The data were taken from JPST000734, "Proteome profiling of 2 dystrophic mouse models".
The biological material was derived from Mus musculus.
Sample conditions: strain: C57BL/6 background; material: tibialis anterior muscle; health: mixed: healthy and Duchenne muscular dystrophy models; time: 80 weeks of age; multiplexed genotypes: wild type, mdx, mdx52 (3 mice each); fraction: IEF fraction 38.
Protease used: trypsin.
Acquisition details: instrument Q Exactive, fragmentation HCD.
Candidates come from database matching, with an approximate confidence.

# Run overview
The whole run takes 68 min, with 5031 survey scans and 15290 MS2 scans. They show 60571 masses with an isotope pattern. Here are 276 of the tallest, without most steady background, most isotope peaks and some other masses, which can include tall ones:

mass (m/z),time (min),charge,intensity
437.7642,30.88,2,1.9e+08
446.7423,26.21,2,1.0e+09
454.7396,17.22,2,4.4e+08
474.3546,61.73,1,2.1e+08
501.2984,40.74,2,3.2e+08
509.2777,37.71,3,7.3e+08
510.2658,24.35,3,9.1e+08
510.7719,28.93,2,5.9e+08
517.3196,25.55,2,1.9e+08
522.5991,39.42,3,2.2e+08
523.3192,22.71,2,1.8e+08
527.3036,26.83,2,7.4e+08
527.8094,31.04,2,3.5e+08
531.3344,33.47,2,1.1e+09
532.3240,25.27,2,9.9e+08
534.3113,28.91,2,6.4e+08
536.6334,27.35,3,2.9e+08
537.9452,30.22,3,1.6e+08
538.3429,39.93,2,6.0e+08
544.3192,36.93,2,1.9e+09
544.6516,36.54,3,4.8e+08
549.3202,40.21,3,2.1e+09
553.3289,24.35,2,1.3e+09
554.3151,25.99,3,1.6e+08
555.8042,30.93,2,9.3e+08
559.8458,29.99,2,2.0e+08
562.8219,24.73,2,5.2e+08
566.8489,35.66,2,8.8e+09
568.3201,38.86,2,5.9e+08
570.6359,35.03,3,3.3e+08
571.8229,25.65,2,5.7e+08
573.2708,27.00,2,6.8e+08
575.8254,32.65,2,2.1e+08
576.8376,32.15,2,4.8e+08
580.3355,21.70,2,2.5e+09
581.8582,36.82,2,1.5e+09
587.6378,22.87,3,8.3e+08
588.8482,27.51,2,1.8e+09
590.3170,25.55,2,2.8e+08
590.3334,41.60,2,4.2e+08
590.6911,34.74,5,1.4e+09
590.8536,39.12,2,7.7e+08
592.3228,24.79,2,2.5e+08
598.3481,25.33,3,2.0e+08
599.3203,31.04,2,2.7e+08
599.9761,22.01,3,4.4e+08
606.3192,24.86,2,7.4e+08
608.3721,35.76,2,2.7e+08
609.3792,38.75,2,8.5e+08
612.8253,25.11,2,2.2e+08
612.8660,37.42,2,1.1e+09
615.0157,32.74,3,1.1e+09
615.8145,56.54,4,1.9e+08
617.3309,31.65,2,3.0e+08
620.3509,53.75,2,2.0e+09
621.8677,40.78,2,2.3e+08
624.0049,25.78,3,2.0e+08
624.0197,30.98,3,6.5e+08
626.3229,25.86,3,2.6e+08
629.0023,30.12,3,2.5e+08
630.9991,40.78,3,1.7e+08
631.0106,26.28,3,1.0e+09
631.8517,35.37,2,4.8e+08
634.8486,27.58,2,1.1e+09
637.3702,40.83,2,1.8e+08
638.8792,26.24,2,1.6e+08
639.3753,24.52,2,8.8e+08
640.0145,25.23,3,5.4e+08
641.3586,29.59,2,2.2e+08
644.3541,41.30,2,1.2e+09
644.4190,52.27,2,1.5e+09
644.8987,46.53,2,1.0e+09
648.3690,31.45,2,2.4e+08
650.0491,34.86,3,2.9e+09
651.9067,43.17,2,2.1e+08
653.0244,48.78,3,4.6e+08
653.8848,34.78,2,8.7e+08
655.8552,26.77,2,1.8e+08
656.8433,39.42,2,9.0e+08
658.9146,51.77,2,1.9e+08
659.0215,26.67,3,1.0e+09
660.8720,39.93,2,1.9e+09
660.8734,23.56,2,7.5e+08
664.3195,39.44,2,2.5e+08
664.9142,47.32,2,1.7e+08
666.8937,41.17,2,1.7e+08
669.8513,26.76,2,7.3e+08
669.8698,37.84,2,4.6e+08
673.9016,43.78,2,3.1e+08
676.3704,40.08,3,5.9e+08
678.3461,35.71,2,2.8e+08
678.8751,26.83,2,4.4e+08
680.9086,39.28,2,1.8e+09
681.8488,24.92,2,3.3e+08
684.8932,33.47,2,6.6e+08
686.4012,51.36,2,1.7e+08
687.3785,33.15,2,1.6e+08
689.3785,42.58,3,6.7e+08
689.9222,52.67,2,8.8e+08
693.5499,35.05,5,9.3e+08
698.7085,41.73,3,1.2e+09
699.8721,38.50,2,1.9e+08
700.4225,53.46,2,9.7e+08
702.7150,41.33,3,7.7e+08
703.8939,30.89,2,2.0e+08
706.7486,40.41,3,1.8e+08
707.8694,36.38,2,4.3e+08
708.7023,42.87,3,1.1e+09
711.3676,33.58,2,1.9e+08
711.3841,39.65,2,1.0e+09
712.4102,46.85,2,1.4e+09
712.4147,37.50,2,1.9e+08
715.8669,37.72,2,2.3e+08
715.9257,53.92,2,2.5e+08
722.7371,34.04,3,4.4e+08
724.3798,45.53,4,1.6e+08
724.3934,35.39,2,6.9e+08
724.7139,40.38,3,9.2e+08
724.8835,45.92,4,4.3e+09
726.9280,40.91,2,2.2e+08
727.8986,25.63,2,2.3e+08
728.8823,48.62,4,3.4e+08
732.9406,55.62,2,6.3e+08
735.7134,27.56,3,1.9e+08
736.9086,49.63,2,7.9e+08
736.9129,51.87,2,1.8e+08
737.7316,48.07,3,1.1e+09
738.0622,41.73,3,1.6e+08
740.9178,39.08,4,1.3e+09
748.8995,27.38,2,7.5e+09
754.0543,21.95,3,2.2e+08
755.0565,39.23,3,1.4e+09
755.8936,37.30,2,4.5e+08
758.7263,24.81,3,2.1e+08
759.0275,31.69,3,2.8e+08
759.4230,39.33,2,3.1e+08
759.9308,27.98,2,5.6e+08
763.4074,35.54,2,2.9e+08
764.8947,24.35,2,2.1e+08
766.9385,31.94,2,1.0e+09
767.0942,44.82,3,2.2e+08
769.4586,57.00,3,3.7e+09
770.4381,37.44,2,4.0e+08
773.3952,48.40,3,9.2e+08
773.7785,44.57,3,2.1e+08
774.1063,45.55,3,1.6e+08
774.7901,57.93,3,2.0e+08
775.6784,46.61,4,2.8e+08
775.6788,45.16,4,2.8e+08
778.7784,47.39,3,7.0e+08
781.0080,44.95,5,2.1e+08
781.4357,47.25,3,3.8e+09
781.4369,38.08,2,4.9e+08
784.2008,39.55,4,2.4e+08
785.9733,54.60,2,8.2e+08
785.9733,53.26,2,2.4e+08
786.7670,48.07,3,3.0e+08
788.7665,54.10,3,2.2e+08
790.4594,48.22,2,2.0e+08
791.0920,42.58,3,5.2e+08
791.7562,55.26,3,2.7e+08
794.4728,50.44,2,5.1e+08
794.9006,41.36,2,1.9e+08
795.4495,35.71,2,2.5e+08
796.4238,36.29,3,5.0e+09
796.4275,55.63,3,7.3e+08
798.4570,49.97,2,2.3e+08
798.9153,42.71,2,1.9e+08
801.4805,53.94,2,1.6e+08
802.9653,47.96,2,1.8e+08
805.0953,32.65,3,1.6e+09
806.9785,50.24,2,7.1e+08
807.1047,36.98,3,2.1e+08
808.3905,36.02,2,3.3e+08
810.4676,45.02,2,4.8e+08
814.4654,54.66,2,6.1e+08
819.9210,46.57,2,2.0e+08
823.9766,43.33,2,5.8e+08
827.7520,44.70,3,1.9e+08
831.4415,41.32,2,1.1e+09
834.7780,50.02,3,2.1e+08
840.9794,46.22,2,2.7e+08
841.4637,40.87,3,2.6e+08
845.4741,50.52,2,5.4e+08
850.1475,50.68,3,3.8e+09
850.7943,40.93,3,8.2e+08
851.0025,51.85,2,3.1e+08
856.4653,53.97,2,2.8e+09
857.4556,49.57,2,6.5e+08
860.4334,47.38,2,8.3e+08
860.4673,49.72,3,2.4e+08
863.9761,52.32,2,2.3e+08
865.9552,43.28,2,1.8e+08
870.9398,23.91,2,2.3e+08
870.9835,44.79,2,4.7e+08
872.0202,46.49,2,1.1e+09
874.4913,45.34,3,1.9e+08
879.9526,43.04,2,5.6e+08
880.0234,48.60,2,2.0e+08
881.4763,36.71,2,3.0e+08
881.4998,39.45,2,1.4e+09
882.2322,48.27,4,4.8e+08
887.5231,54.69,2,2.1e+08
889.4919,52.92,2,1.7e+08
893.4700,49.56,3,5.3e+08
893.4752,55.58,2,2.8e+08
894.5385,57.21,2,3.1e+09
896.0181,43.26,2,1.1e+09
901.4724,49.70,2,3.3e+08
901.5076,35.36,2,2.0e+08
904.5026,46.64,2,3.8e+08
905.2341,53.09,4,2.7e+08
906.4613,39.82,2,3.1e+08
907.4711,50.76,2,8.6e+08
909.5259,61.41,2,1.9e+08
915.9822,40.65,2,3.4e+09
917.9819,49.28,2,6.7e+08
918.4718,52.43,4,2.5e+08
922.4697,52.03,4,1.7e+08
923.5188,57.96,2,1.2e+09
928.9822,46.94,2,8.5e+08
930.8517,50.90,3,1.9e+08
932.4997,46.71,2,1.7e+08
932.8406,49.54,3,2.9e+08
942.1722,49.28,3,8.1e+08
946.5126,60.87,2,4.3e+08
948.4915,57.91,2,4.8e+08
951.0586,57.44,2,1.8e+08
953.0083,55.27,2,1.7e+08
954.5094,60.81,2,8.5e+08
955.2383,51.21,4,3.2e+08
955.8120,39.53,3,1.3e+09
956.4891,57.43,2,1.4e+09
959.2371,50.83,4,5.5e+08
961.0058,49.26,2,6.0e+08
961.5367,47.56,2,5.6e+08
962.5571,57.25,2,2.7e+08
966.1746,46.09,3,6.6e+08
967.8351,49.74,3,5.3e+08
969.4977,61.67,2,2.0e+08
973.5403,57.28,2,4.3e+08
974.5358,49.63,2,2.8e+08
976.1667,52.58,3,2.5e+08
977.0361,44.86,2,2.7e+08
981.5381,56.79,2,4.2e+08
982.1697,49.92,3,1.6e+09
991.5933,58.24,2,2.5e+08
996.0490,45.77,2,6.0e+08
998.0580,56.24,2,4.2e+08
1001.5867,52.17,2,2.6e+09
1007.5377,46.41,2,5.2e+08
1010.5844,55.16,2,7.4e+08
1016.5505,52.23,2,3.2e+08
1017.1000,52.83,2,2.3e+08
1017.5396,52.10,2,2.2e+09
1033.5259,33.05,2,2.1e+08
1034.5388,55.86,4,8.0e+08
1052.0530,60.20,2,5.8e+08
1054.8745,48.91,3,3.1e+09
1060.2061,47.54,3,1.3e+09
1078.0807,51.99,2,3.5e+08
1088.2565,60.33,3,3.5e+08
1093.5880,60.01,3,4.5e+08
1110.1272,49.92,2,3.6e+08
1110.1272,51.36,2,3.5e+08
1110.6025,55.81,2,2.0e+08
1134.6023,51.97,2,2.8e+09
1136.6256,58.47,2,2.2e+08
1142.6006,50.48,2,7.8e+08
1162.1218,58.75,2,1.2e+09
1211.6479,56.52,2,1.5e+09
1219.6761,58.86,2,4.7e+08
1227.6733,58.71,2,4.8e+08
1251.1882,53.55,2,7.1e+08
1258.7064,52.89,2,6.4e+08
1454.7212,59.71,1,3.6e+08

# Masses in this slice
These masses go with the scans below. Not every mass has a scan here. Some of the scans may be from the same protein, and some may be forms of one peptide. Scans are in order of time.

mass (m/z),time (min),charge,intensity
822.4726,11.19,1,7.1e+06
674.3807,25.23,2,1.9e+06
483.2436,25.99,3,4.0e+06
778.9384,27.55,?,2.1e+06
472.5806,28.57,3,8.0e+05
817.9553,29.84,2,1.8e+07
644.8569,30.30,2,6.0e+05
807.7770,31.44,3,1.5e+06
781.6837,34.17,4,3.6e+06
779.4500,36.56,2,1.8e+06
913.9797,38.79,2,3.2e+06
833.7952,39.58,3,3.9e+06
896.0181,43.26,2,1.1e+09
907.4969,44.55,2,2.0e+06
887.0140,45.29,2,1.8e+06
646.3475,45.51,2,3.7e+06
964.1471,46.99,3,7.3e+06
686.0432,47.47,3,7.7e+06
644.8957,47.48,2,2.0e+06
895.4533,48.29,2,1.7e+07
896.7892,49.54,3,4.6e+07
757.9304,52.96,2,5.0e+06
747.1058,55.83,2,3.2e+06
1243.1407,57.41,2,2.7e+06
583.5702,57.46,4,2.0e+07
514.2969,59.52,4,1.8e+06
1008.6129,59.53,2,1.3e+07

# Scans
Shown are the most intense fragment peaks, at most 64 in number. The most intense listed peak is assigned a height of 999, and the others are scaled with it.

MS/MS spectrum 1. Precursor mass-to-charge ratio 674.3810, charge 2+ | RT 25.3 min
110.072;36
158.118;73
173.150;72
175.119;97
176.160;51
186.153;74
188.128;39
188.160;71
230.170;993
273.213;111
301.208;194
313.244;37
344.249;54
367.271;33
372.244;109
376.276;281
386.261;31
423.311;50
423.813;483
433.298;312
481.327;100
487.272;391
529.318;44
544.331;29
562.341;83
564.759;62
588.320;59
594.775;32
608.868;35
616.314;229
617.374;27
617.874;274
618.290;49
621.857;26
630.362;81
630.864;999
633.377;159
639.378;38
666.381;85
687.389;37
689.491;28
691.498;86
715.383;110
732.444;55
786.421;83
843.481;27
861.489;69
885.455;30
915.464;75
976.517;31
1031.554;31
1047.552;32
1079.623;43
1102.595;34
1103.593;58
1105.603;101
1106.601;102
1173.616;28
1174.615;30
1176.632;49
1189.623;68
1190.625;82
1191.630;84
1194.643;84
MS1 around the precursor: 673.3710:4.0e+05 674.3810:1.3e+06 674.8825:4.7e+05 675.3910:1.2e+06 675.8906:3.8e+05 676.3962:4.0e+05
Explained peaks: 230.170 -> intact tag; 273.213 -> a1; 301.208 -> b1; 344.249 -> a2; 372.244 -> b2; 376.276 -> y1; 433.298 -> y2; 487.272 -> b3; 544.331 -> y3-H2O; 562.341 -> y3; 588.320 -> a4; 616.314 -> b4; 633.377 -> y4; 687.389 -> a5; 715.383 -> b5; 732.444 -> y5; 786.421 -> b6; 843.481 -> y6-H2O; 861.489 -> y6; 915.464 -> b7; 976.517 -> y7; 1047.552 -> y8
Candidate: (tmt)-AADEVAEGK(tmt) (0.99)
Protein: Fumarate hydratase, mitochondrial (Fh, P97807)

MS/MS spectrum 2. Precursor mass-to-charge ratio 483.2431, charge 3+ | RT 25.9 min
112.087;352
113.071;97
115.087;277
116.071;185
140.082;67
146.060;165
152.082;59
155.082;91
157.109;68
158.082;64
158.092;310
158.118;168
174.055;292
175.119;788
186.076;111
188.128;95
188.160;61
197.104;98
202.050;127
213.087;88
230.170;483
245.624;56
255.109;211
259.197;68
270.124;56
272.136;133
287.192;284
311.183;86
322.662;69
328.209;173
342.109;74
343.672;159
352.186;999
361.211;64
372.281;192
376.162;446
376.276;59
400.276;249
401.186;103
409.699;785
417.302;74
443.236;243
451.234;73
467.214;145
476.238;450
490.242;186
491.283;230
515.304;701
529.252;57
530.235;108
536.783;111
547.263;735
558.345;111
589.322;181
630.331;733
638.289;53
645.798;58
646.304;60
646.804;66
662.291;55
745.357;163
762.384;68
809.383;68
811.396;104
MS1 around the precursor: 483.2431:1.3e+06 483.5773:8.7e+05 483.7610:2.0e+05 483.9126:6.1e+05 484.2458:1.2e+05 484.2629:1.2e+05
Explained peaks: 112.087 -> immonium R-NH3; 155.082 -> internal-GP; 157.109 -> y1-H2O; 158.092 -> y1-NH3; 175.119 -> y1; 230.170 -> intact tag; 245.624 -> y3 2+; 259.197 -> a1; 272.136 -> internal-DR; 287.192 -> b1; 311.183 -> internal-RGP; 343.672 -> y5-NH3 2+; 352.186 -> y5 2+; 372.281 -> a2; 376.162 -> y2-NH3; 400.276 -> b2; 401.186 -> y6-NH3 2+; 409.699 -> y6 2+; 451.234 -> b6 2+; 467.214 -> y7 2+; 490.242 -> y3; 515.304 -> b3; 529.252 -> y4-H2O; 530.235 -> y4-NH3; 547.263 -> y4; 630.331 -> b4; 745.357 -> b5
Candidate: (tmt)-GLDDDRGPW(diox)R (0.90)
Protein: Eukaryotic translation initiation factor 3 subunit A (Eif3a, P23116)

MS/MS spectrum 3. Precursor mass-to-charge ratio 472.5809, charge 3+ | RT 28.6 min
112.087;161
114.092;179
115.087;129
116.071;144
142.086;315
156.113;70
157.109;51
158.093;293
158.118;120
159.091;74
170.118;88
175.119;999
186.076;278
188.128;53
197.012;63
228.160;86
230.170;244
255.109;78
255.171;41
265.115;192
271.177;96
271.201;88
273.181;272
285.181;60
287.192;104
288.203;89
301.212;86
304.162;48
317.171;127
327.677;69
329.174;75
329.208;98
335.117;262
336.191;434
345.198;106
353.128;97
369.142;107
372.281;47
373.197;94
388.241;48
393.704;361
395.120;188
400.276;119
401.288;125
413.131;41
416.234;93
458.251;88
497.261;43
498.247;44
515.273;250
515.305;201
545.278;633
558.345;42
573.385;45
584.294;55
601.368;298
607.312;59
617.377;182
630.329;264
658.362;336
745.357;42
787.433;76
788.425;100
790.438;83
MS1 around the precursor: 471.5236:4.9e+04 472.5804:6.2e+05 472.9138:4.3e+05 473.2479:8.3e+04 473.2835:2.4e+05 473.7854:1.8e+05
Against scan 2, the neutral mass is about 31.99 Da lighter. Recurring here: scan 2's b1, b2, b3, b4, b5 and y1. Shifted by that mass, divided by the ion's charge: that scan's y3 to 458.251, y4 to 515.273, y5 2+ to 336.191, y6 2+ to 393.704.
Explained peaks: 112.087 -> immonium R-NH3; 157.109 -> y1-H2O; 158.093 -> y1-NH3; 159.091 -> immonium W; 175.119 -> y1; 230.170 -> intact tag; 287.192 -> b1; 327.677 -> y5-NH3 2+; 336.191 -> y5 2+; 372.281 -> a2; 393.704 -> y6 2+; 400.276 -> b2; 458.251 -> y3; 497.261 -> y4-H2O; 498.247 -> y4-NH3; 515.273 -> y4; 515.305 -> b3; 630.329 -> b4; 745.357 -> b5
Candidate: (tmt)-GLDDDRGPWR (0.99)
Protein: Eukaryotic translation initiation factor 3 subunit A (Eif3a, P23116)

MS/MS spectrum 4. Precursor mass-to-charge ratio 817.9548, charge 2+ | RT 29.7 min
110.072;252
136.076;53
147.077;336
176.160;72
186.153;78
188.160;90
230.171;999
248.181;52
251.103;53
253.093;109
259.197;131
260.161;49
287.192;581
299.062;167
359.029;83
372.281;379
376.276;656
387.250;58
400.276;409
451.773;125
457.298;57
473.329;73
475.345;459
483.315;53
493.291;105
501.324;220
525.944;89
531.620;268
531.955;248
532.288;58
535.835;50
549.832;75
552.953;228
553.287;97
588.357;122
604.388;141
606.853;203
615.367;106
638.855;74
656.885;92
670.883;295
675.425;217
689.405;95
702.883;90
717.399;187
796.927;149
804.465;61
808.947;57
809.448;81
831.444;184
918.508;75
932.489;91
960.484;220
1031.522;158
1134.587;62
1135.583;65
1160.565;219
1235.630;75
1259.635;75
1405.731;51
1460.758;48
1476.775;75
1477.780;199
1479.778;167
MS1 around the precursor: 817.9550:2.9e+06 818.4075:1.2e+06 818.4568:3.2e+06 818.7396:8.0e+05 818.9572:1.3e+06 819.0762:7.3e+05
Explained peaks: 230.171 -> intact tag; 259.197 -> a1; 287.192 -> b1; 372.281 -> a2; 376.276 -> y1; 400.276 -> b2; 473.329 -> a3; 475.345 -> y2; 483.315 -> b3-H2O; 501.324 -> b3; 588.357 -> b4; 604.388 -> y3; 675.425 -> y4; 689.405 -> a5; 717.399 -> b5; 804.465 -> y5; 808.947 -> precursor-H2O 2+; 809.448 -> precursor-NH3 2+; 831.444 -> b6; 918.508 -> y6; 932.489 -> a7; 960.484 -> b7; 1031.522 -> b8; 1134.587 -> y8; 1135.583 -> y8 M+1; 1160.565 -> b9; 1235.630 -> y9; 1259.635 -> b10
Candidate: (tmt)-GITSENEAEVK(tmt) (0.99)
Protein: Wolframin (Wfs1, P56695)

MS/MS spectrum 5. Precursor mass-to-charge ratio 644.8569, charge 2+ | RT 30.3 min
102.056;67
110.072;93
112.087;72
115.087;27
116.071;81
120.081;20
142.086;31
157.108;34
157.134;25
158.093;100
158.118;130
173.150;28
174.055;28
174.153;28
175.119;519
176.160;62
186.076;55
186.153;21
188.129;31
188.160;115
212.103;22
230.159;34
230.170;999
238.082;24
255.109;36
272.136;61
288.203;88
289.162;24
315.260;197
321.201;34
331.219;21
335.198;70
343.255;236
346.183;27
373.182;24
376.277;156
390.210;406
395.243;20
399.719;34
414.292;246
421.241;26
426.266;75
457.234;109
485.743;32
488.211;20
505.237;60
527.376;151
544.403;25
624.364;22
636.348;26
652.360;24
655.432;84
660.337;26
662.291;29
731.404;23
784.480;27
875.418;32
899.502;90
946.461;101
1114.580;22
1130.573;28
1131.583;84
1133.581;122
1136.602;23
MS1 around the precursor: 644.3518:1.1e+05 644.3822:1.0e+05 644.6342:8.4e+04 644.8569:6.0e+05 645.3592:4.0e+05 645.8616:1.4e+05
Explained peaks: 102.056 -> immonium E; 112.087 -> immonium R-NH3; 157.108 -> y1-H2O; 158.093 -> y1-NH3; 175.119 -> y1; 230.170 -> intact tag; 272.136 -> y2-NH3; 289.162 -> y2; 315.260 -> a1; 343.255 -> b1; 373.182 -> y3-NH3; 390.210 -> y3; 414.292 -> b2; 488.211 -> y4-NH3; 505.237 -> y4; 527.376 -> b3; 636.348 -> precursor-NH3 2+; 655.432 -> b4; 784.480 -> b5; 875.418 -> y7; 899.502 -> b6; 946.461 -> y8
Candidate: (tmt)-IALQEDTNR (0.99)
Protein: Unconventional myosin-IXa (Myo9a, Q8C170)

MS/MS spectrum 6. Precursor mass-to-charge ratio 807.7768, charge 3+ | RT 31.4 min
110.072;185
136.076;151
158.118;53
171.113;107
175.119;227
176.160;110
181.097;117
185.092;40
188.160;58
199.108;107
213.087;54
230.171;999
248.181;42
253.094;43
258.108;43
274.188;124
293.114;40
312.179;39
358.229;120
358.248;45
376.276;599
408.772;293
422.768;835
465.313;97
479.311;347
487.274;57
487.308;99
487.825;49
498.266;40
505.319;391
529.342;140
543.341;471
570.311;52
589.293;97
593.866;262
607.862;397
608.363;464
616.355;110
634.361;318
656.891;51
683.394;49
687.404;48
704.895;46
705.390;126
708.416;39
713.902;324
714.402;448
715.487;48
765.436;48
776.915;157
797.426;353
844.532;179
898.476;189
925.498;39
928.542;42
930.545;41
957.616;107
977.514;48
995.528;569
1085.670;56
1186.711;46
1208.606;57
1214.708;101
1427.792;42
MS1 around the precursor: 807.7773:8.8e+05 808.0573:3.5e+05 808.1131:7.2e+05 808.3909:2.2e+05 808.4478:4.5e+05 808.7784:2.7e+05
Explained peaks: 136.076 -> immonium Y; 171.113 -> internal-PT-CO; 181.097 -> internal-PT-H2O; 185.092 -> internal-PD-CO; 199.108 -> internal-PT; 213.087 -> internal-PD; 230.171 -> intact tag; 258.108 -> internal-QE; 293.114 -> internal-YE; 358.229 -> b1; 358.248 -> b2 2+; 376.276 -> y1; 422.768 -> b3 2+; 479.311 -> b4 2+; 487.308 -> y2-H2O; 498.266 -> y6 2+; 505.319 -> y2; 543.341 -> b5 2+; 607.862 -> b6 2+; 608.363 -> b6 2+ M+1; 616.355 -> y3-H2O; 634.361 -> y3; 704.895 -> b8-H2O 2+; 705.390 -> b8-NH3 2+; 713.902 -> b8 2+; 714.402 -> b8 2+ M+1; 715.487 -> b2; 797.426 -> y4; 844.532 -> b3; 898.476 -> y5; 957.616 -> b4; 977.514 -> y6-H2O; 995.528 -> y6; 1085.670 -> b5; 1214.708 -> b6
Candidate: (tmt)-QK(tmt)EIQEPDPTYEEK(tmt) (0.99)
Protein: SWI/SNF-related matrix-associated actin-dependent regulator of chromatin subfamily A member 5 (Smarca5, Q91ZW3)

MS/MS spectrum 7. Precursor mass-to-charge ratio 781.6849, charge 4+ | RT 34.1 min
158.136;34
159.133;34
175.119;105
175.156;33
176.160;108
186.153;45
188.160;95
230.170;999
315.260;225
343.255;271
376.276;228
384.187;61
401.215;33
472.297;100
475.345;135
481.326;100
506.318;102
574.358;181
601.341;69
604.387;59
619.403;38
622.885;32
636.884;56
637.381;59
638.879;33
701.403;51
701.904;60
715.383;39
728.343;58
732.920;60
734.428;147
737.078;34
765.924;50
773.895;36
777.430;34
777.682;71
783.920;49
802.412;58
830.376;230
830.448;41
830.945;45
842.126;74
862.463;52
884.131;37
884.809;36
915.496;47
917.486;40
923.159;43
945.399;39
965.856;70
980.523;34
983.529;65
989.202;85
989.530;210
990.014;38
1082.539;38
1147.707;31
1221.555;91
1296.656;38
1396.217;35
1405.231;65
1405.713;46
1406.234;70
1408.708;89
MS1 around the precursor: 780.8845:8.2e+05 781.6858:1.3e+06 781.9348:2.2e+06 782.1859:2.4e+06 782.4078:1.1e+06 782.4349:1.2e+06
Explained peaks: 230.170 -> intact tag; 315.260 -> a1; 343.255 -> b1; 376.276 -> y1; 472.297 -> b2; 475.345 -> y2; 481.326 -> y4 2+; 574.358 -> y6 2+; 601.341 -> b3; 604.387 -> y3; 636.884 -> b7 2+; 637.381 -> b7 2+ M+1; 638.879 -> y7 2+; 701.403 -> b8 2+; 701.904 -> b8 2+ M+1; 715.383 -> b4; 732.920 -> y9 2+; 737.078 -> y13 3+; 765.924 -> b9 2+; 777.430 -> precursor-NH3 4+; 777.682 -> precursor-NH3 4+ M+1; 802.412 -> b5; 830.448 -> b10 2+; 830.945 -> b10 2+ M+1; 884.809 -> y17 3+; 915.496 -> b6; 917.486 -> y12-H2O 2+; 1147.707 -> y6
Candidate: (tmt)-IEENSLK(tmt)EEESTEGEK(tmt)EVK(tmt) (0.99)
Protein: Chromodomain-helicase-DNA-binding protein 4 (Chd4, Q6PDQ2)

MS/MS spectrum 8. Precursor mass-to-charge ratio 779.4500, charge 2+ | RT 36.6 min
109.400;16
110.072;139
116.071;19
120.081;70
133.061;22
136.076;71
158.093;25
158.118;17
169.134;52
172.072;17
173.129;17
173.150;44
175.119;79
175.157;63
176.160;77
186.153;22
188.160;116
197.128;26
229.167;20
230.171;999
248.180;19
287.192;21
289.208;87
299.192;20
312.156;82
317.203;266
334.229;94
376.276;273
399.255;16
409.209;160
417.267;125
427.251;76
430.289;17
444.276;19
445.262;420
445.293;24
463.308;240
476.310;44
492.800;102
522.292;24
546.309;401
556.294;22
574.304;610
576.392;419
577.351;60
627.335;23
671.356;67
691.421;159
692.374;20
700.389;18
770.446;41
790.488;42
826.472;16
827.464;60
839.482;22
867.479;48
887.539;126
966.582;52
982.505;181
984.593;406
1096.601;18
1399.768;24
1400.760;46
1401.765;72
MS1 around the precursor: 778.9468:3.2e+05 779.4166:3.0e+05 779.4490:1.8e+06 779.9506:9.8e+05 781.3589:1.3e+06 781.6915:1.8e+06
Explained peaks: 169.134 -> internal-PV-CO; 197.128 -> internal-PV; 230.171 -> intact tag; 289.208 -> a1; 312.156 -> internal-PVD; 317.203 -> b1; 376.276 -> y1; 409.209 -> internal-PPVD; 417.267 -> a2; 427.251 -> b2-H2O; 444.276 -> y6 2+; 445.262 -> b2; 445.293 -> y2-H2O; 463.308 -> y2; 492.800 -> y7 2+; 522.292 -> internal-PPVDL; 546.309 -> a3; 556.294 -> b3-H2O; 574.304 -> b3; 576.392 -> y3; 671.356 -> b4; 691.421 -> y4; 770.446 -> precursor-H2O 2+; 790.488 -> y5; 839.482 -> a6; 867.479 -> b6; 887.539 -> y6; 966.582 -> y7-H2O; 982.505 -> b7; 984.593 -> y7; 1096.601 -> y8-NH3
Candidate: (tmt)-SQEPPVDLSK(tmt) (0.99)
Protein: Myosin light chain 6B (Myl6b, Q8CI43)

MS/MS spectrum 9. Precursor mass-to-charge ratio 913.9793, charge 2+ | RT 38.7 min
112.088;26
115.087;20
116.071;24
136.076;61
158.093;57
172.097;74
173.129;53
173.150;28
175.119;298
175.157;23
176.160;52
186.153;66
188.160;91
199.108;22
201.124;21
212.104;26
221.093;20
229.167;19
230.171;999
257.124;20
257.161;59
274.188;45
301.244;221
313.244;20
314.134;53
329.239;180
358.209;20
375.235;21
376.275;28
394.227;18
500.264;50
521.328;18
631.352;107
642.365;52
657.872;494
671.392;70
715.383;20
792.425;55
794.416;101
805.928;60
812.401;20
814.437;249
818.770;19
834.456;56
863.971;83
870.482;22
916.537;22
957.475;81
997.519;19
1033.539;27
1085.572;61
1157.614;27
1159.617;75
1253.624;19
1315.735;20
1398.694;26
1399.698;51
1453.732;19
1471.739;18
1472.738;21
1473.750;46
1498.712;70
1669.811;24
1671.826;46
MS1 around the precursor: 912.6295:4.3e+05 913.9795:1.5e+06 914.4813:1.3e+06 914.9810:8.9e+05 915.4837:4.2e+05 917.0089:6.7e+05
Explained peaks: 112.088 -> immonium R-NH3; 136.076 -> immonium Y; 158.093 -> y1-NH3; 175.119 -> y1; 230.171 -> intact tag; 257.124 -> internal-GAQ; 257.161 -> y2-NH3; 274.188 -> y2; 301.244 -> a1; 314.134 -> internal-PTD; 329.239 -> b1; 358.209 -> y3-NH3; 375.235 -> y3; 631.352 -> y6; 642.365 -> b4; 794.416 -> y7; 870.482 -> b5; 957.475 -> y8; 1033.539 -> b6; 1253.624 -> b8; 1498.712 -> y12
Candidate: (tmt)-VPTDK(succ)YYGAQTVR (0.85)
Protein: Fumarate hydratase, mitochondrial (Fh, P97807)

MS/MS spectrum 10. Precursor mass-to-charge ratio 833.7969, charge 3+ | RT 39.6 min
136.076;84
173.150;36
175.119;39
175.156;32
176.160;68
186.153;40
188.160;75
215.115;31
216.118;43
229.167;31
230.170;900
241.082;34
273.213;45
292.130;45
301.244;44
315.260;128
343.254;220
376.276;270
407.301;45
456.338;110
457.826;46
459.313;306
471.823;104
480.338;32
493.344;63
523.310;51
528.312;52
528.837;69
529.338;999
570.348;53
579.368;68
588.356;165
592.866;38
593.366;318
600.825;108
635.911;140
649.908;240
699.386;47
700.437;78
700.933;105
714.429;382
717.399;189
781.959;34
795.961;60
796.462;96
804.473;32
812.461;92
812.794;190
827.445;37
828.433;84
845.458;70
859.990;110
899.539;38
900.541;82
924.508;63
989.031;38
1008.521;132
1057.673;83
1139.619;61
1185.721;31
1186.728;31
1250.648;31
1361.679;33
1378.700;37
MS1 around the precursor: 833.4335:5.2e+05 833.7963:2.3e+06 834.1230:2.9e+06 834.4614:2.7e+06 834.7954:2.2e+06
Explained peaks: 136.076 -> immonium Y; 230.170 -> intact tag; 292.130 -> internal-YQ; 315.260 -> a1; 343.254 -> b1; 376.276 -> y1; 407.301 -> b3 2+; 456.338 -> b2; 459.313 -> y2-CH4SO; 471.823 -> b4 2+; 523.310 -> y2; 529.338 -> b5 2+; 588.356 -> y3-CH4SO; 593.366 -> b6 2+; 649.908 -> b7 2+; 714.429 -> b8 2+; 717.399 -> y4-CH4SO; 795.961 -> b9 2+; 796.462 -> b9 2+ M+1; 812.461 -> precursor-CH4SO 3+; 812.794 -> precursor-CH4SO 3+ M+1; 845.458 -> y5-CH4SO; 859.990 -> b10 2+; 924.508 -> b11 2+; 989.031 -> b12 2+; 1008.521 -> y6-CH4SO; 1057.673 -> b5; 1185.721 -> b6; 1186.728 -> b6 M+1; 1250.648 -> y8-CH4SO; 1378.700 -> y9-CH4SO
Candidate: (tmt)-LIK(tmt)EDQLEYQEEM(ox)K(tmt) (0.99)
Protein: Dedicator of cytokinesis 9 (Dock9, F8VPN7)

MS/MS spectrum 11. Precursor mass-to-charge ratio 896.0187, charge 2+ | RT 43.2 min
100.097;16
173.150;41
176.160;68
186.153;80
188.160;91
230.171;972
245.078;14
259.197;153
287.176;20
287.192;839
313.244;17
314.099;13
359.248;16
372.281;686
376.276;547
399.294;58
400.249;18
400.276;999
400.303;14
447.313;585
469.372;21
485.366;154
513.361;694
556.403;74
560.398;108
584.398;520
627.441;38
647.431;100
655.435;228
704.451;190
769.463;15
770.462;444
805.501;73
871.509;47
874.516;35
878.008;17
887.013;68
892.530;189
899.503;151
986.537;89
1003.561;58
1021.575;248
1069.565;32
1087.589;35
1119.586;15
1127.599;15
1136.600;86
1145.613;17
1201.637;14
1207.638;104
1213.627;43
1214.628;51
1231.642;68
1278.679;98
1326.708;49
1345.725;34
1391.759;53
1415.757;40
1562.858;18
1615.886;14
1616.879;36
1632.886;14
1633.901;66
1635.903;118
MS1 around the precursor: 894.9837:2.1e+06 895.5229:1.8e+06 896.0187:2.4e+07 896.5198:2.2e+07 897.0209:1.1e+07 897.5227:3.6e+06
Explained peaks: 230.171 -> intact tag; 245.078 -> internal-DE; 259.197 -> a1; 287.192 -> b1; 359.248 -> y1-NH3; 372.281 -> a2; 376.276 -> y1; 400.276 -> b2; 447.313 -> y2; 485.366 -> a3; 513.361 -> b3; 556.403 -> a4; 560.398 -> y3; 584.398 -> b4; 627.441 -> a5; 647.431 -> y4; 655.435 -> b5; 704.451 -> y5; 770.462 -> b6; 805.501 -> y6; 871.509 -> a7; 874.516 -> y7-H2O; 887.013 -> precursor-H2O 2+; 892.530 -> y7; 899.503 -> b7; 986.537 -> b8; 1003.561 -> y8-H2O; 1021.575 -> y8; 1069.565 -> b9-H2O; 1087.589 -> b9; 1136.600 -> y9; 1207.638 -> y10; 1213.627 -> b11-H2O; 1214.628 -> b11-H2O M+1; 1231.642 -> b11; 1278.679 -> y11; 1326.708 -> b12-H2O; 1391.759 -> y12; 1415.757 -> b13
Candidate: (tmt)-GILAADESTGSIAK(tmt) (0.99)
Protein: Fructose-bisphosphate aldolase A (Aldoa, P05064)

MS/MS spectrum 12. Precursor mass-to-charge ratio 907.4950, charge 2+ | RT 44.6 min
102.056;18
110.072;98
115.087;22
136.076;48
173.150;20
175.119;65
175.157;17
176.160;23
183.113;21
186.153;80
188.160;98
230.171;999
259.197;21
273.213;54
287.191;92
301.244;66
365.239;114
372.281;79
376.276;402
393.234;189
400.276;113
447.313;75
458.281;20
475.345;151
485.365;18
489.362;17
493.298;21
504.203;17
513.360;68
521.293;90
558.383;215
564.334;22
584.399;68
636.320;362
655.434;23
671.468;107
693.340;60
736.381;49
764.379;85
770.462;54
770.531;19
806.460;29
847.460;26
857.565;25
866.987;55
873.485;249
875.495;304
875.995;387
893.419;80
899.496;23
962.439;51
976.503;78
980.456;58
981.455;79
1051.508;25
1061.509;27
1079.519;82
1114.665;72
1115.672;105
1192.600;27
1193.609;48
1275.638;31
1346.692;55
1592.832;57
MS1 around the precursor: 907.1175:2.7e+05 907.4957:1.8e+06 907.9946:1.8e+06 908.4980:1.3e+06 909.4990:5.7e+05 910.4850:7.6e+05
Explained peaks: 102.056 -> immonium E; 136.076 -> immonium Y; 230.171 -> intact tag; 365.239 -> a1; 376.276 -> y1; 393.234 -> b1; 475.345 -> y2; 493.298 -> a2; 521.293 -> b2; 558.383 -> y3-CH4SO; 636.320 -> b3; 671.468 -> y4-CH4SO; 693.340 -> b4; 736.381 -> a5; 764.379 -> b5; 770.531 -> y5-CH4SO; 857.565 -> y6-CH4SO; 875.495 -> precursor-CH4SO 2+; 875.995 -> precursor-CH4SO 2+ M+1; 893.419 -> b6; 962.439 -> b7-H2O; 980.456 -> b7; 1061.509 -> b8-H2O; 1079.519 -> b8; 1114.665 -> y9-CH4SO; 1192.600 -> b9; 1275.638 -> b10-CH4SO
Candidate: (tmt)-YQDGAESVLM(ox)VK(tmt) (0.99)
Protein: Adhesion G protein-coupled receptor F5 (Adgrf5, G5E8Q8)

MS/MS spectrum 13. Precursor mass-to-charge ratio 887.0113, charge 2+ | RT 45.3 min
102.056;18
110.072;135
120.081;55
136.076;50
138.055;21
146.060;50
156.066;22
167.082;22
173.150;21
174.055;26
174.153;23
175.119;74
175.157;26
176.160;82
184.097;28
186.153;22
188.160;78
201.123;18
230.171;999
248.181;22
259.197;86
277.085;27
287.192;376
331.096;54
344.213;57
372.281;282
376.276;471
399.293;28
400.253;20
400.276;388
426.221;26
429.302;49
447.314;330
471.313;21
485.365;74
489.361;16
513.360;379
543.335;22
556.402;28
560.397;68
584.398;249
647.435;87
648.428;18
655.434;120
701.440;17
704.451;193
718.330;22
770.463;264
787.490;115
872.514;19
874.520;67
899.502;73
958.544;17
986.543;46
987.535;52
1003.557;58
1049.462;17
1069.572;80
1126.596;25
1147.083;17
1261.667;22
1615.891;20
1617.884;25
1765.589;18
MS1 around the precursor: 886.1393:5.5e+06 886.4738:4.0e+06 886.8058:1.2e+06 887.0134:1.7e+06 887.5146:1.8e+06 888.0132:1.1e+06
Compared with scan 11, the neutral mass is about 18.01 Da lighter. Recurring here: that scan's b6, b7, b8, y1, y2, y3, y4 and y5. Moved by the same mass: scan 11's b9 to 1069.572, y6 to 787.490, y7 to 874.520, y8 to 1003.557.
Explained peaks: 102.056 -> immonium E; 201.123 -> internal-SI; 230.171 -> intact tag; 259.197 -> a1; 287.192 -> b1; 372.281 -> a2; 376.276 -> y1; 400.276 -> b2; 429.302 -> y2-H2O; 447.314 -> y2; 485.365 -> a3; 513.360 -> b3; 556.402 -> a4; 560.397 -> y3; 584.398 -> b4; 647.435 -> y4; 655.434 -> b5; 704.451 -> y5; 770.463 -> b6; 787.490 -> y6; 874.520 -> y7; 899.502 -> b7; 958.544 -> a8; 986.543 -> b8; 1003.557 -> y8; 1069.572 -> b9; 1126.596 -> b10
Candidate: (tmt)-GILAADEST(-h2o)GSIAK(tmt) (0.90)
Protein: Fructose-bisphosphate aldolase A (Aldoa, P05064)

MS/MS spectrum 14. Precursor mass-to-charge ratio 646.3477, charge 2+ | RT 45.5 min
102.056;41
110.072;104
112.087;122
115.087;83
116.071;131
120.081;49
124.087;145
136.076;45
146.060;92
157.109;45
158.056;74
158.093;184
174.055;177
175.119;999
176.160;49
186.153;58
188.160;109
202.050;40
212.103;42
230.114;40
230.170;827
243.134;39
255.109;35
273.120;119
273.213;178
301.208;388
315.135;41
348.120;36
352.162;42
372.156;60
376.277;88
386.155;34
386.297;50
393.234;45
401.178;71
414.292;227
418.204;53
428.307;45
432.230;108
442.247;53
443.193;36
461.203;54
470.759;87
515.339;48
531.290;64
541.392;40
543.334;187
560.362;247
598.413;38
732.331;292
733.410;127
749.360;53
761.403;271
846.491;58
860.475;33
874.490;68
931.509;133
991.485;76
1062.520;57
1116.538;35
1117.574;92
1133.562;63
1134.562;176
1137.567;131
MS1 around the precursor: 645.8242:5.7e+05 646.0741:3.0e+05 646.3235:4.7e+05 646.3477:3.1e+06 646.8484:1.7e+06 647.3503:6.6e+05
Explained peaks: 102.056 -> immonium E; 112.087 -> immonium R-NH3; 157.109 -> y1-H2O; 158.093 -> y1-NH3; 175.119 -> y1; 230.170 -> intact tag; 243.134 -> internal-LE; 273.120 -> y2-NH3; 273.213 -> a1; 301.208 -> b1; 348.120 -> internal-EW(diox); 386.297 -> a2; 401.178 -> y4-NH3; 414.292 -> b2; 418.204 -> y4; 443.193 -> internal-LEW(diox)-H2O; 461.203 -> internal-LEW(diox); 515.339 -> a3; 531.290 -> y5; 543.334 -> b3; 732.331 -> y6-NH3; 733.410 -> a4; 749.360 -> y6; 761.403 -> b4; 846.491 -> a5; 874.490 -> b5; 931.509 -> b6; 991.485 -> y8; 1117.574 -> b8
Candidate: (tmt)-ALEW(diox)LGADR (0.90)
Protein: Serine/threonine-protein kinase mTOR (Mtor, Q9JLN9)

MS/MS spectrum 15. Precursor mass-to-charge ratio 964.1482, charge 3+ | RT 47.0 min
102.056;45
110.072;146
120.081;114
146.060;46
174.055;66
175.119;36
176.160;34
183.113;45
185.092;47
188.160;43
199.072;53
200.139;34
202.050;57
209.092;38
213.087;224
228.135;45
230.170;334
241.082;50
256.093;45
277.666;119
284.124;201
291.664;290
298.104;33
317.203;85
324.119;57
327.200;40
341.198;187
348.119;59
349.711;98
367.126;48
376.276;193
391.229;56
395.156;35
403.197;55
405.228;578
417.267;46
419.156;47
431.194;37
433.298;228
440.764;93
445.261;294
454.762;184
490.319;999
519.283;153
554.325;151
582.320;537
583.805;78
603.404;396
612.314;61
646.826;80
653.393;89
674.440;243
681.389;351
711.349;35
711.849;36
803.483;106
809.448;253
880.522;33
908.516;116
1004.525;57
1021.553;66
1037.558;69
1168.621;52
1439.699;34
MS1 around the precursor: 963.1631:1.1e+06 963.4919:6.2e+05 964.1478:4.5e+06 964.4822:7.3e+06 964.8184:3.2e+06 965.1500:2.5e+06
Explained peaks: 102.056 -> immonium E; 110.072 -> immonium H; 120.081 -> immonium F; 185.092 -> internal-PD-CO; 200.139 -> internal-VQ-CO; 213.087 -> internal-PD; 228.135 -> internal-VQ; 230.170 -> intact tag; 284.124 -> internal-PDA; 291.664 -> b3 2+; 317.203 -> b1; 327.200 -> internal-VQV; 341.198 -> b4 2+; 348.119 -> internal-W(diox)E; 376.276 -> y1; 405.228 -> b5 2+; 417.267 -> a2; 419.156 -> internal-W(diox)EA; 431.194 -> internal-PDAF; 433.298 -> y2; 445.261 -> b2; 454.762 -> b6 2+; 490.319 -> y3; 519.283 -> b7 2+; 554.325 -> a3; 582.320 -> b3; 583.805 -> b8 2+; 603.404 -> y4; 612.314 -> b9 2+; 646.826 -> b10-H2O 2+; 653.393 -> a4; 674.440 -> y5; 681.389 -> b4; 711.349 -> b11-H2O 2+; 711.849 -> b11-H2O 2+ M+1; 803.483 -> y6; 809.448 -> b5; 880.522 -> a6; 908.516 -> b6; 1004.525 -> y7-NH3; 1021.553 -> y7; 1037.558 -> b7; 1168.621 -> y8; 1439.699 -> b11
Candidate: (tmt)-SQHVQVEEGSEPDAFW(diox)EALGGK(tmt) (0.90)
Protein: Gelsolin (Gsn, P13020)

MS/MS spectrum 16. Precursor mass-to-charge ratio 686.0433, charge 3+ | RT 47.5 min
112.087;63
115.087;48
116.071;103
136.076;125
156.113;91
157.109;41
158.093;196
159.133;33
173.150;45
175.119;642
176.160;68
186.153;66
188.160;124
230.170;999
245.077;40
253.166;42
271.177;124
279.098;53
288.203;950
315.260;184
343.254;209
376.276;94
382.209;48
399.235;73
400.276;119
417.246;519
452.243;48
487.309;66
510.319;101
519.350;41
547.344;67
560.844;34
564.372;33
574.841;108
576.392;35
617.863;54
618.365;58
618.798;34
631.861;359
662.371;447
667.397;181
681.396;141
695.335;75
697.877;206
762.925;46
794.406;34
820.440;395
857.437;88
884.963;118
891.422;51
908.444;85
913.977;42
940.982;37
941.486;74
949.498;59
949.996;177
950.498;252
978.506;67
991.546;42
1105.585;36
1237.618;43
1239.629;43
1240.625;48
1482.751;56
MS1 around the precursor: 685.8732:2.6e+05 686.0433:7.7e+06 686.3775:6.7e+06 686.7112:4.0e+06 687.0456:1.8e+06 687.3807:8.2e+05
Explained peaks: 112.087 -> immonium R-NH3; 136.076 -> immonium Y; 157.109 -> y1-H2O; 158.093 -> y1-NH3; 175.119 -> y1; 230.170 -> intact tag; 245.077 -> internal-DE; 271.177 -> y2-NH3; 279.098 -> internal-YD; 288.203 -> y2; 315.260 -> a1; 343.254 -> b1; 399.235 -> y3-H2O; 400.276 -> b2; 417.246 -> y3; 487.309 -> internal-K(tmt)E; 510.319 -> b5 2+; 519.350 -> a3; 547.344 -> b3; 574.841 -> b6 2+; 631.861 -> b7 2+; 662.371 -> b4; 681.396 -> b8 2+; 695.335 -> y5; 697.877 -> y9 2+; 762.925 -> b9 2+; 794.406 -> y6; 820.440 -> b10 2+; 857.437 -> y12 2+; 884.963 -> b11 2+; 891.422 -> y7-NH3; 908.444 -> y7
Candidate: (tmt)-LGFDK(tmt)ENVYDELR (0.99)
Protein: SWI/SNF-related matrix-associated actin-dependent regulator of chromatin subfamily A member 5 (Smarca5, Q91ZW3)

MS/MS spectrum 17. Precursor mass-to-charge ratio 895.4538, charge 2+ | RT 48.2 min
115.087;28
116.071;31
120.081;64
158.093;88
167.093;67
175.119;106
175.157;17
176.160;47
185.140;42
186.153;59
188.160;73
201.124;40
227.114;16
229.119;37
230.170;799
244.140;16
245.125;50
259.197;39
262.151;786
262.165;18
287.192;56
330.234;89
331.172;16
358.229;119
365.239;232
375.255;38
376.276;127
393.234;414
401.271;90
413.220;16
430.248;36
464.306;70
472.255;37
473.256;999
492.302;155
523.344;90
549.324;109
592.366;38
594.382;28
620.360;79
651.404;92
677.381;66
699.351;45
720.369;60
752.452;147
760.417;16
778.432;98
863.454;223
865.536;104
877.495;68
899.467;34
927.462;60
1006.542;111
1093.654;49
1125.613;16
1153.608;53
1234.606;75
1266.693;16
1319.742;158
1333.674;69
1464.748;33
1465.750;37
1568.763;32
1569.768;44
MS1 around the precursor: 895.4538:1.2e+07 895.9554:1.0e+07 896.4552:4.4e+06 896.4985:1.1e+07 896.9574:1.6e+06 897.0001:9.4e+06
Explained peaks: 120.081 -> immonium F; 158.093 -> y1-NH3; 175.119 -> y1; 230.170 -> intact tag; 244.140 -> y2-H2O; 245.125 -> y2-NH3; 262.151 -> y2; 365.239 -> a1; 393.234 -> b1; 464.306 -> a2; 492.302 -> b2; 549.324 -> b3; 592.366 -> a4; 620.360 -> b4; 677.381 -> b5; 720.369 -> y6-CH4SO; 760.417 -> b6-H2O; 778.432 -> b6; 863.454 -> precursor-CH4SO 2+; 877.495 -> b7; 1006.542 -> b8; 1125.613 -> a9; 1153.608 -> b9; 1234.606 -> y12-CH4SO; 1266.693 -> b10; 1333.674 -> y13-CH4SO
Candidate: (tmt)-YVGAGTVEFIM(ox)DSR (0.99)
Protein: Methylcrotonoyl-CoA carboxylase subunit alpha, mitochondrial (Mccc1, Q99MR8)

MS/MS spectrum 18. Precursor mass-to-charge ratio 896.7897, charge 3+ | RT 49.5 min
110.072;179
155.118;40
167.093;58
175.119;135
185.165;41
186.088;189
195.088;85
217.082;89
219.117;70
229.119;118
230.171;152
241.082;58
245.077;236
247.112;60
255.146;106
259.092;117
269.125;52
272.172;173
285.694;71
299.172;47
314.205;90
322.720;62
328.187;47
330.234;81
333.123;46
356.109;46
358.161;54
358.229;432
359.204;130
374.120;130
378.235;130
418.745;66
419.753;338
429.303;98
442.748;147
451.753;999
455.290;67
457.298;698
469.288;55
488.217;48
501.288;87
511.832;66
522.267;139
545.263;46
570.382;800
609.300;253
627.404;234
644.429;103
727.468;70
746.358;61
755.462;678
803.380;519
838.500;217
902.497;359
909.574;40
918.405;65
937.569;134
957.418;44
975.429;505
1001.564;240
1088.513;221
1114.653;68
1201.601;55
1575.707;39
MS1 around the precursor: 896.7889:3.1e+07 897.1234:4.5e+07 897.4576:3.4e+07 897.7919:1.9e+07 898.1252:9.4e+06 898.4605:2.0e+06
Explained peaks: 110.072 -> immonium H; 167.093 -> internal-GH-CO; 175.119 -> y1; 186.088 -> internal-GQ; 195.088 -> internal-GH; 217.082 -> internal-DE-CO; 219.117 -> internal-M(ox)V-CO; 229.119 -> internal-ID; 230.171 -> intact tag; 241.082 -> internal-EE-H2O; 245.077 -> internal-DE; 247.112 -> internal-M(ox)V; 255.146 -> y2-NH3; 259.092 -> internal-EE; 272.172 -> y2; 299.172 -> internal-LGQ; 328.187 -> internal-VID; 330.234 -> a1; 333.123 -> internal-GQM(ox); 356.109 -> internal-DEE-H2O; 358.161 -> internal-IDE; 358.229 -> b1; 359.204 -> y3; 374.120 -> internal-DEE; 429.303 -> a2; 457.298 -> b2; 488.217 -> y9 2+; 522.267 -> y4; 570.382 -> b3; 609.300 -> y5; 627.404 -> b4; 727.468 -> a5; 746.358 -> y6; 755.462 -> b5; 803.380 -> y7; 838.500 -> b6-CH4SO; 902.497 -> b6; 918.405 -> y8; 937.569 -> b7-CH4SO; 957.418 -> y9-H2O; 975.429 -> y9; 1001.564 -> b7; 1088.513 -> y10; 1114.653 -> b8; 1201.601 -> y11
Candidate: (tmt)-QVLGQM(ox)VIDEELLGDGHSYSPR (0.99)
Protein: Proteasome subunit beta type-4 (Psmb4, P99026)

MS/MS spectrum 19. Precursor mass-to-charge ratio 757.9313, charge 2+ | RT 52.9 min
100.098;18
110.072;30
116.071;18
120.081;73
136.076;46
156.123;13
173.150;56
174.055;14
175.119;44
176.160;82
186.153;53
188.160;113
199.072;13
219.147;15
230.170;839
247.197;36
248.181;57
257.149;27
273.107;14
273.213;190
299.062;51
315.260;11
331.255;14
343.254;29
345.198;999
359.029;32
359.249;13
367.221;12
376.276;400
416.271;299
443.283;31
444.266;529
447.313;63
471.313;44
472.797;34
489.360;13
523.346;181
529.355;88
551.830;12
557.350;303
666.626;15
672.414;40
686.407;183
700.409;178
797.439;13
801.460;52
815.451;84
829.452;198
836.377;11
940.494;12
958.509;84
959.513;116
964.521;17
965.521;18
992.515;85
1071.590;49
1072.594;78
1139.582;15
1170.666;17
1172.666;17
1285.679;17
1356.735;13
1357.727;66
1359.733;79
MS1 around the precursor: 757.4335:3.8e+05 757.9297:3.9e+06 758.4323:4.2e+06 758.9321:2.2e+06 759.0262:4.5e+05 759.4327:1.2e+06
Explained peaks: 120.081 -> immonium F; 136.076 -> immonium Y; 230.170 -> intact tag; 257.149 -> internal-IE(me); 273.107 -> internal-E(me)E; 345.198 -> b1; 359.249 -> y1-NH3; 376.276 -> y1; 416.271 -> a2; 444.266 -> b2; 523.346 -> y2; 529.355 -> a3; 557.350 -> b3; 672.414 -> a4; 686.407 -> y3; 700.409 -> b4; 797.439 -> y4-H2O; 801.460 -> a5; 815.451 -> y4; 829.452 -> b5; 940.494 -> y5-H2O; 958.509 -> y5; 964.521 -> a6; 965.521 -> a6 M+1; 992.515 -> b6; 1071.590 -> y6; 1139.582 -> b7; 1170.666 -> y7
Candidate: (tmt)-DVIE(me)EYFK(tmt) (0.90)
Protein: Small ribosomal subunit protein eS12 (Rps12, P63323)

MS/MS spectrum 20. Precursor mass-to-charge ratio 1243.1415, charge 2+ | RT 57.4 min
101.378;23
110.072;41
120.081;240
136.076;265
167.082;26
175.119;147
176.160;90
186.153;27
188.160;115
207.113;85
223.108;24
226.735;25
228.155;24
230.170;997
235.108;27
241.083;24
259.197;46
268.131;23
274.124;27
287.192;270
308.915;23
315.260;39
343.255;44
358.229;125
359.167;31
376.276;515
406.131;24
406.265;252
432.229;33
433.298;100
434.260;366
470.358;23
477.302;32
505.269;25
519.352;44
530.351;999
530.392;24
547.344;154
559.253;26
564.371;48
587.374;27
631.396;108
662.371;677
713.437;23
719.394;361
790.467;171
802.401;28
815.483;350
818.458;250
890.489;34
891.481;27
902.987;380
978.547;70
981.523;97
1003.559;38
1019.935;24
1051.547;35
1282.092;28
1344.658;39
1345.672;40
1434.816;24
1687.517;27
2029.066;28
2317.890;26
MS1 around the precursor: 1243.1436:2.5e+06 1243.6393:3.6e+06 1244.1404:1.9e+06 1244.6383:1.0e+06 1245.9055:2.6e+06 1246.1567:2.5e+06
Explained peaks: 120.081 -> immonium F; 136.076 -> immonium Y; 207.113 -> internal-SF-CO; 230.170 -> intact tag; 235.108 -> internal-SF; 259.197 -> a1; 287.192 -> b1; 376.276 -> y1; 406.265 -> a2; 433.298 -> y2; 434.260 -> b2; 519.352 -> a3; 530.351 -> y3; 547.344 -> b3; 631.396 -> y4; 662.371 -> b4; 719.394 -> b5; 790.467 -> a6; 815.483 -> y6; 818.458 -> b6; 978.547 -> y7; 981.523 -> b7; 1344.658 -> b10; 1345.672 -> b10 M+1
Candidate: (tmt)-GFLDGVYSFEYYPSTPGK(tmt) (0.99)
Protein: Filamin-B (Flnb, Q80X90)

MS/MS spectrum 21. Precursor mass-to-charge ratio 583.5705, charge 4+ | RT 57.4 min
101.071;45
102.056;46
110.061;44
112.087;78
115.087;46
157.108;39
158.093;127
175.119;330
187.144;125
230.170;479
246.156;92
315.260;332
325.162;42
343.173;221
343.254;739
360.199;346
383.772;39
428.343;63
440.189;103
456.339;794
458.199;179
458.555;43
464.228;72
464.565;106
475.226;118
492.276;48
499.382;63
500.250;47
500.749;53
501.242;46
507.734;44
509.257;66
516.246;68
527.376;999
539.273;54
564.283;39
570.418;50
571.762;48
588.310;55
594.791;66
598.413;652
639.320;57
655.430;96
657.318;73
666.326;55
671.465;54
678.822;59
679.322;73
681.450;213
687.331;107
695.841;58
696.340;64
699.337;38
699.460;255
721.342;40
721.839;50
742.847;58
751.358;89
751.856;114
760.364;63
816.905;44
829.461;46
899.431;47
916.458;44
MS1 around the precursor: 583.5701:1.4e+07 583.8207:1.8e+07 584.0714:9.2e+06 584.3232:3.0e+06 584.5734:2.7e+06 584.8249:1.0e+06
Explained peaks: none
Candidate: none found

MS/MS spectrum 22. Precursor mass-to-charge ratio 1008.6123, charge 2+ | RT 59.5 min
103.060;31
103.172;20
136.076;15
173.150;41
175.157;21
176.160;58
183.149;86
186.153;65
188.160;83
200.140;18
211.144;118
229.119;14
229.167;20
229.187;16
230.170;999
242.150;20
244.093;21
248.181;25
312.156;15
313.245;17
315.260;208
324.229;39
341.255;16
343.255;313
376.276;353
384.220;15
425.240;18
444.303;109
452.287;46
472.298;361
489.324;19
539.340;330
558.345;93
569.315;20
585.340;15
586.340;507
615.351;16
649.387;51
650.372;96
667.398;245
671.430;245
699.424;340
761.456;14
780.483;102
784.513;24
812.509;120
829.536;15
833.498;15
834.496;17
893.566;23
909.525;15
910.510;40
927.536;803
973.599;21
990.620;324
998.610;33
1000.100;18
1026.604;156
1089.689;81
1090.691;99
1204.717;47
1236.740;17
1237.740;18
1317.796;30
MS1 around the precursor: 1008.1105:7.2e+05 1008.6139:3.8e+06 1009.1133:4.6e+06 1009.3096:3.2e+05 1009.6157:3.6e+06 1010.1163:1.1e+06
Explained peaks: 136.076 -> immonium Y; 183.149 -> internal-PL-CO; 211.144 -> internal-PL; 229.119 -> internal-ID; 230.170 -> intact tag; 242.150 -> internal-IQ; 244.093 -> internal-EN; 312.156 -> internal-DVP; 315.260 -> a1; 324.229 -> internal-PLI; 343.255 -> b1; 376.276 -> y1; 425.240 -> internal-IDVP; 444.303 -> a2; 452.287 -> internal-PLIQ; 472.298 -> b2; 539.340 -> y2; 558.345 -> a3; 569.315 -> b3-NH3; 586.340 -> b3; 615.351 -> internal-PLIQY; 649.387 -> y3-H2O; 650.372 -> y3-NH3; 667.398 -> y3; 671.430 -> a4; 699.424 -> b4; 780.483 -> y4; 784.513 -> a5; 812.509 -> b5; 893.566 -> y5; 909.525 -> b6-H2O; 910.510 -> b6-NH3; 927.536 -> b6; 973.599 -> y6-NH3; 990.620 -> y6; 998.610 -> a7; 1000.100 -> precursor-NH3 2+; 1026.604 -> b7; 1089.689 -> y7; 1090.691 -> y7 M+1; 1204.717 -> y8; 1236.740 -> b9; 1237.740 -> b9 M+1; 1317.796 -> y9
Candidate: (tmt)-LENLIDVPLIQYK(tmt) (0.99)
Protein: Transcription elongation factor, mitochondrial (Tefm, Q5SSK3)

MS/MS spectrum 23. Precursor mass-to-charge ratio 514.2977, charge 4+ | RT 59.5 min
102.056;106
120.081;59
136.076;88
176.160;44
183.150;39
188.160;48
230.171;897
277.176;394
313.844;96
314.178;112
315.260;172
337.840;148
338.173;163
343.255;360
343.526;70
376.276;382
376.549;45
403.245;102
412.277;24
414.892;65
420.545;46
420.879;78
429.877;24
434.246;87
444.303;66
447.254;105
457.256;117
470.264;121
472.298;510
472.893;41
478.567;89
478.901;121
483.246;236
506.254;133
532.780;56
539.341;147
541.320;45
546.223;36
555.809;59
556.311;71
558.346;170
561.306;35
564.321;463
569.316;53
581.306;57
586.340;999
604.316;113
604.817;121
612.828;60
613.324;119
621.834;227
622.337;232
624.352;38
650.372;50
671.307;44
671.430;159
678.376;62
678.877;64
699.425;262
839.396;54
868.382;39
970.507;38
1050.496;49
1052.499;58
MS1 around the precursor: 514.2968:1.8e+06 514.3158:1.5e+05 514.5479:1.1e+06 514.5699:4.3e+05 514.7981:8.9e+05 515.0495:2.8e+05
Relative to scan 22, this peptide measures about 37.95 Da heavier. Recurring here: that scan's b1, b2, b3, b4, y1 and y2.
Explained peaks: 102.056 -> immonium E; 136.076 -> immonium Y; 230.171 -> intact tag; 315.260 -> a1; 343.255 -> b1; 376.276 -> y1; 444.303 -> a2; 470.264 -> internal-ENLI; 472.298 -> b2; 539.341 -> y2; 558.346 -> a3; 569.316 -> b3-NH3; 586.340 -> b3; 612.828 -> y8-H2O 2+; 613.324 -> y8-NH3 2+; 621.834 -> y8 2+; 622.337 -> y8 2+ M+1; 650.372 -> y3-NH3; 671.430 -> a4; 678.376 -> y9 2+; 678.877 -> y9 2+ M+1; 699.425 -> b4
Candidate: (tmt)-LENLIDVPLIQYK(tmt), carrying a calcium ion in place of two protons (+37.947 Da) at an undetermined site (0.90)
Protein: Transcription elongation factor, mitochondrial (Tefm, Q5SSK3)

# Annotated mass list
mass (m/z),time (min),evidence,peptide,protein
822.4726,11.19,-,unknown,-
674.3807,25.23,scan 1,(tmt)-AADEVAEGK(tmt),Fh
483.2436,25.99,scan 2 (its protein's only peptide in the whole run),(tmt)-GLDDDRGPW(diox)R,Eif3a (rests on one peptide)
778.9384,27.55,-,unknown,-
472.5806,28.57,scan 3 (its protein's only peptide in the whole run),(tmt)-GLDDDRGPWR,Eif3a (rests on one peptide)
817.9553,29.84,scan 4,(tmt)-GITSENEAEVK(tmt),Wfs1
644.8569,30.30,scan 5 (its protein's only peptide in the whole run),(tmt)-IALQEDTNR,Myo9a (rests on one peptide)
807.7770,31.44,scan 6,(tmt)-QK(tmt)EIQEPDPTYEEK(tmt),Smarca5
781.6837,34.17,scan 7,(tmt)-IEENSLK(tmt)EEESTEGEK(tmt)EVK(tmt),Chd4
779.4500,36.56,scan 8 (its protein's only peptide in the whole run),(tmt)-SQEPPVDLSK(tmt),Myl6b (rests on one peptide)
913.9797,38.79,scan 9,(tmt)-VPTDK(succ)YYGAQTVR,Fh
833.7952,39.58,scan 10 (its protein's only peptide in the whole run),(tmt)-LIK(tmt)EDQLEYQEEM(ox)K(tmt),Dock9 (rests on one peptide)
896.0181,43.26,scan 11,(tmt)-GILAADESTGSIAK(tmt),Aldoa
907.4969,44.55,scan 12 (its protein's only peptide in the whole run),(tmt)-YQDGAESVLM(ox)VK(tmt),Adgrf5 (rests on one peptide)
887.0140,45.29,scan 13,(tmt)-GILAADEST(-h2o)GSIAK(tmt),Aldoa
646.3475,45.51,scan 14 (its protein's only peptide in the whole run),(tmt)-ALEW(diox)LGADR,Mtor (rests on one peptide)
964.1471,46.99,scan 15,(tmt)-SQHVQVEEGSEPDAFW(diox)EALGGK(tmt),Gsn
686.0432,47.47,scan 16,(tmt)-LGFDK(tmt)ENVYDELR,Smarca5
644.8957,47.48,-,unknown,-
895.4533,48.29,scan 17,(tmt)-YVGAGTVEFIM(ox)DSR,Mccc1
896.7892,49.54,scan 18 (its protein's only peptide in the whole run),(tmt)-QVLGQM(ox)VIDEELLGDGHSYSPR,Psmb4 (rests on one peptide)
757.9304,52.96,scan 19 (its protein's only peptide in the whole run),(tmt)-DVIE(me)EYFK(tmt),Rps12 (rests on one peptide)
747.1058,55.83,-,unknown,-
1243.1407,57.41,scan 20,(tmt)-GFLDGVYSFEYYPSTPGK(tmt),Flnb
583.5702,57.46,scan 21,unknown,-
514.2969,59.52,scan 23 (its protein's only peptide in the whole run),"(tmt)-LENLIDVPLIQYK(tmt), carrying a calcium ion in place of two protons (+37.947 Da) at an undetermined site",Tefm (rests on one peptide)
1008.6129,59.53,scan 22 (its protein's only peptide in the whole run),(tmt)-LENLIDVPLIQYK(tmt),Tefm (rests on one peptide)

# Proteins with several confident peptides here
- Scans 1 and 9: 2 peptides of Fumarate hydratase, mitochondrial (Fh, P97807). These scans cover residues 59-71 and 120-128 of its 507 residues.
- Scans 6 and 16: 2 peptides of SWI/SNF-related matrix-associated actin-dependent regulator of chromatin subfamily A member 5 (Smarca5, Q91ZW3). These scans cover residues 69-82 and 961-973 of its 1051 residues.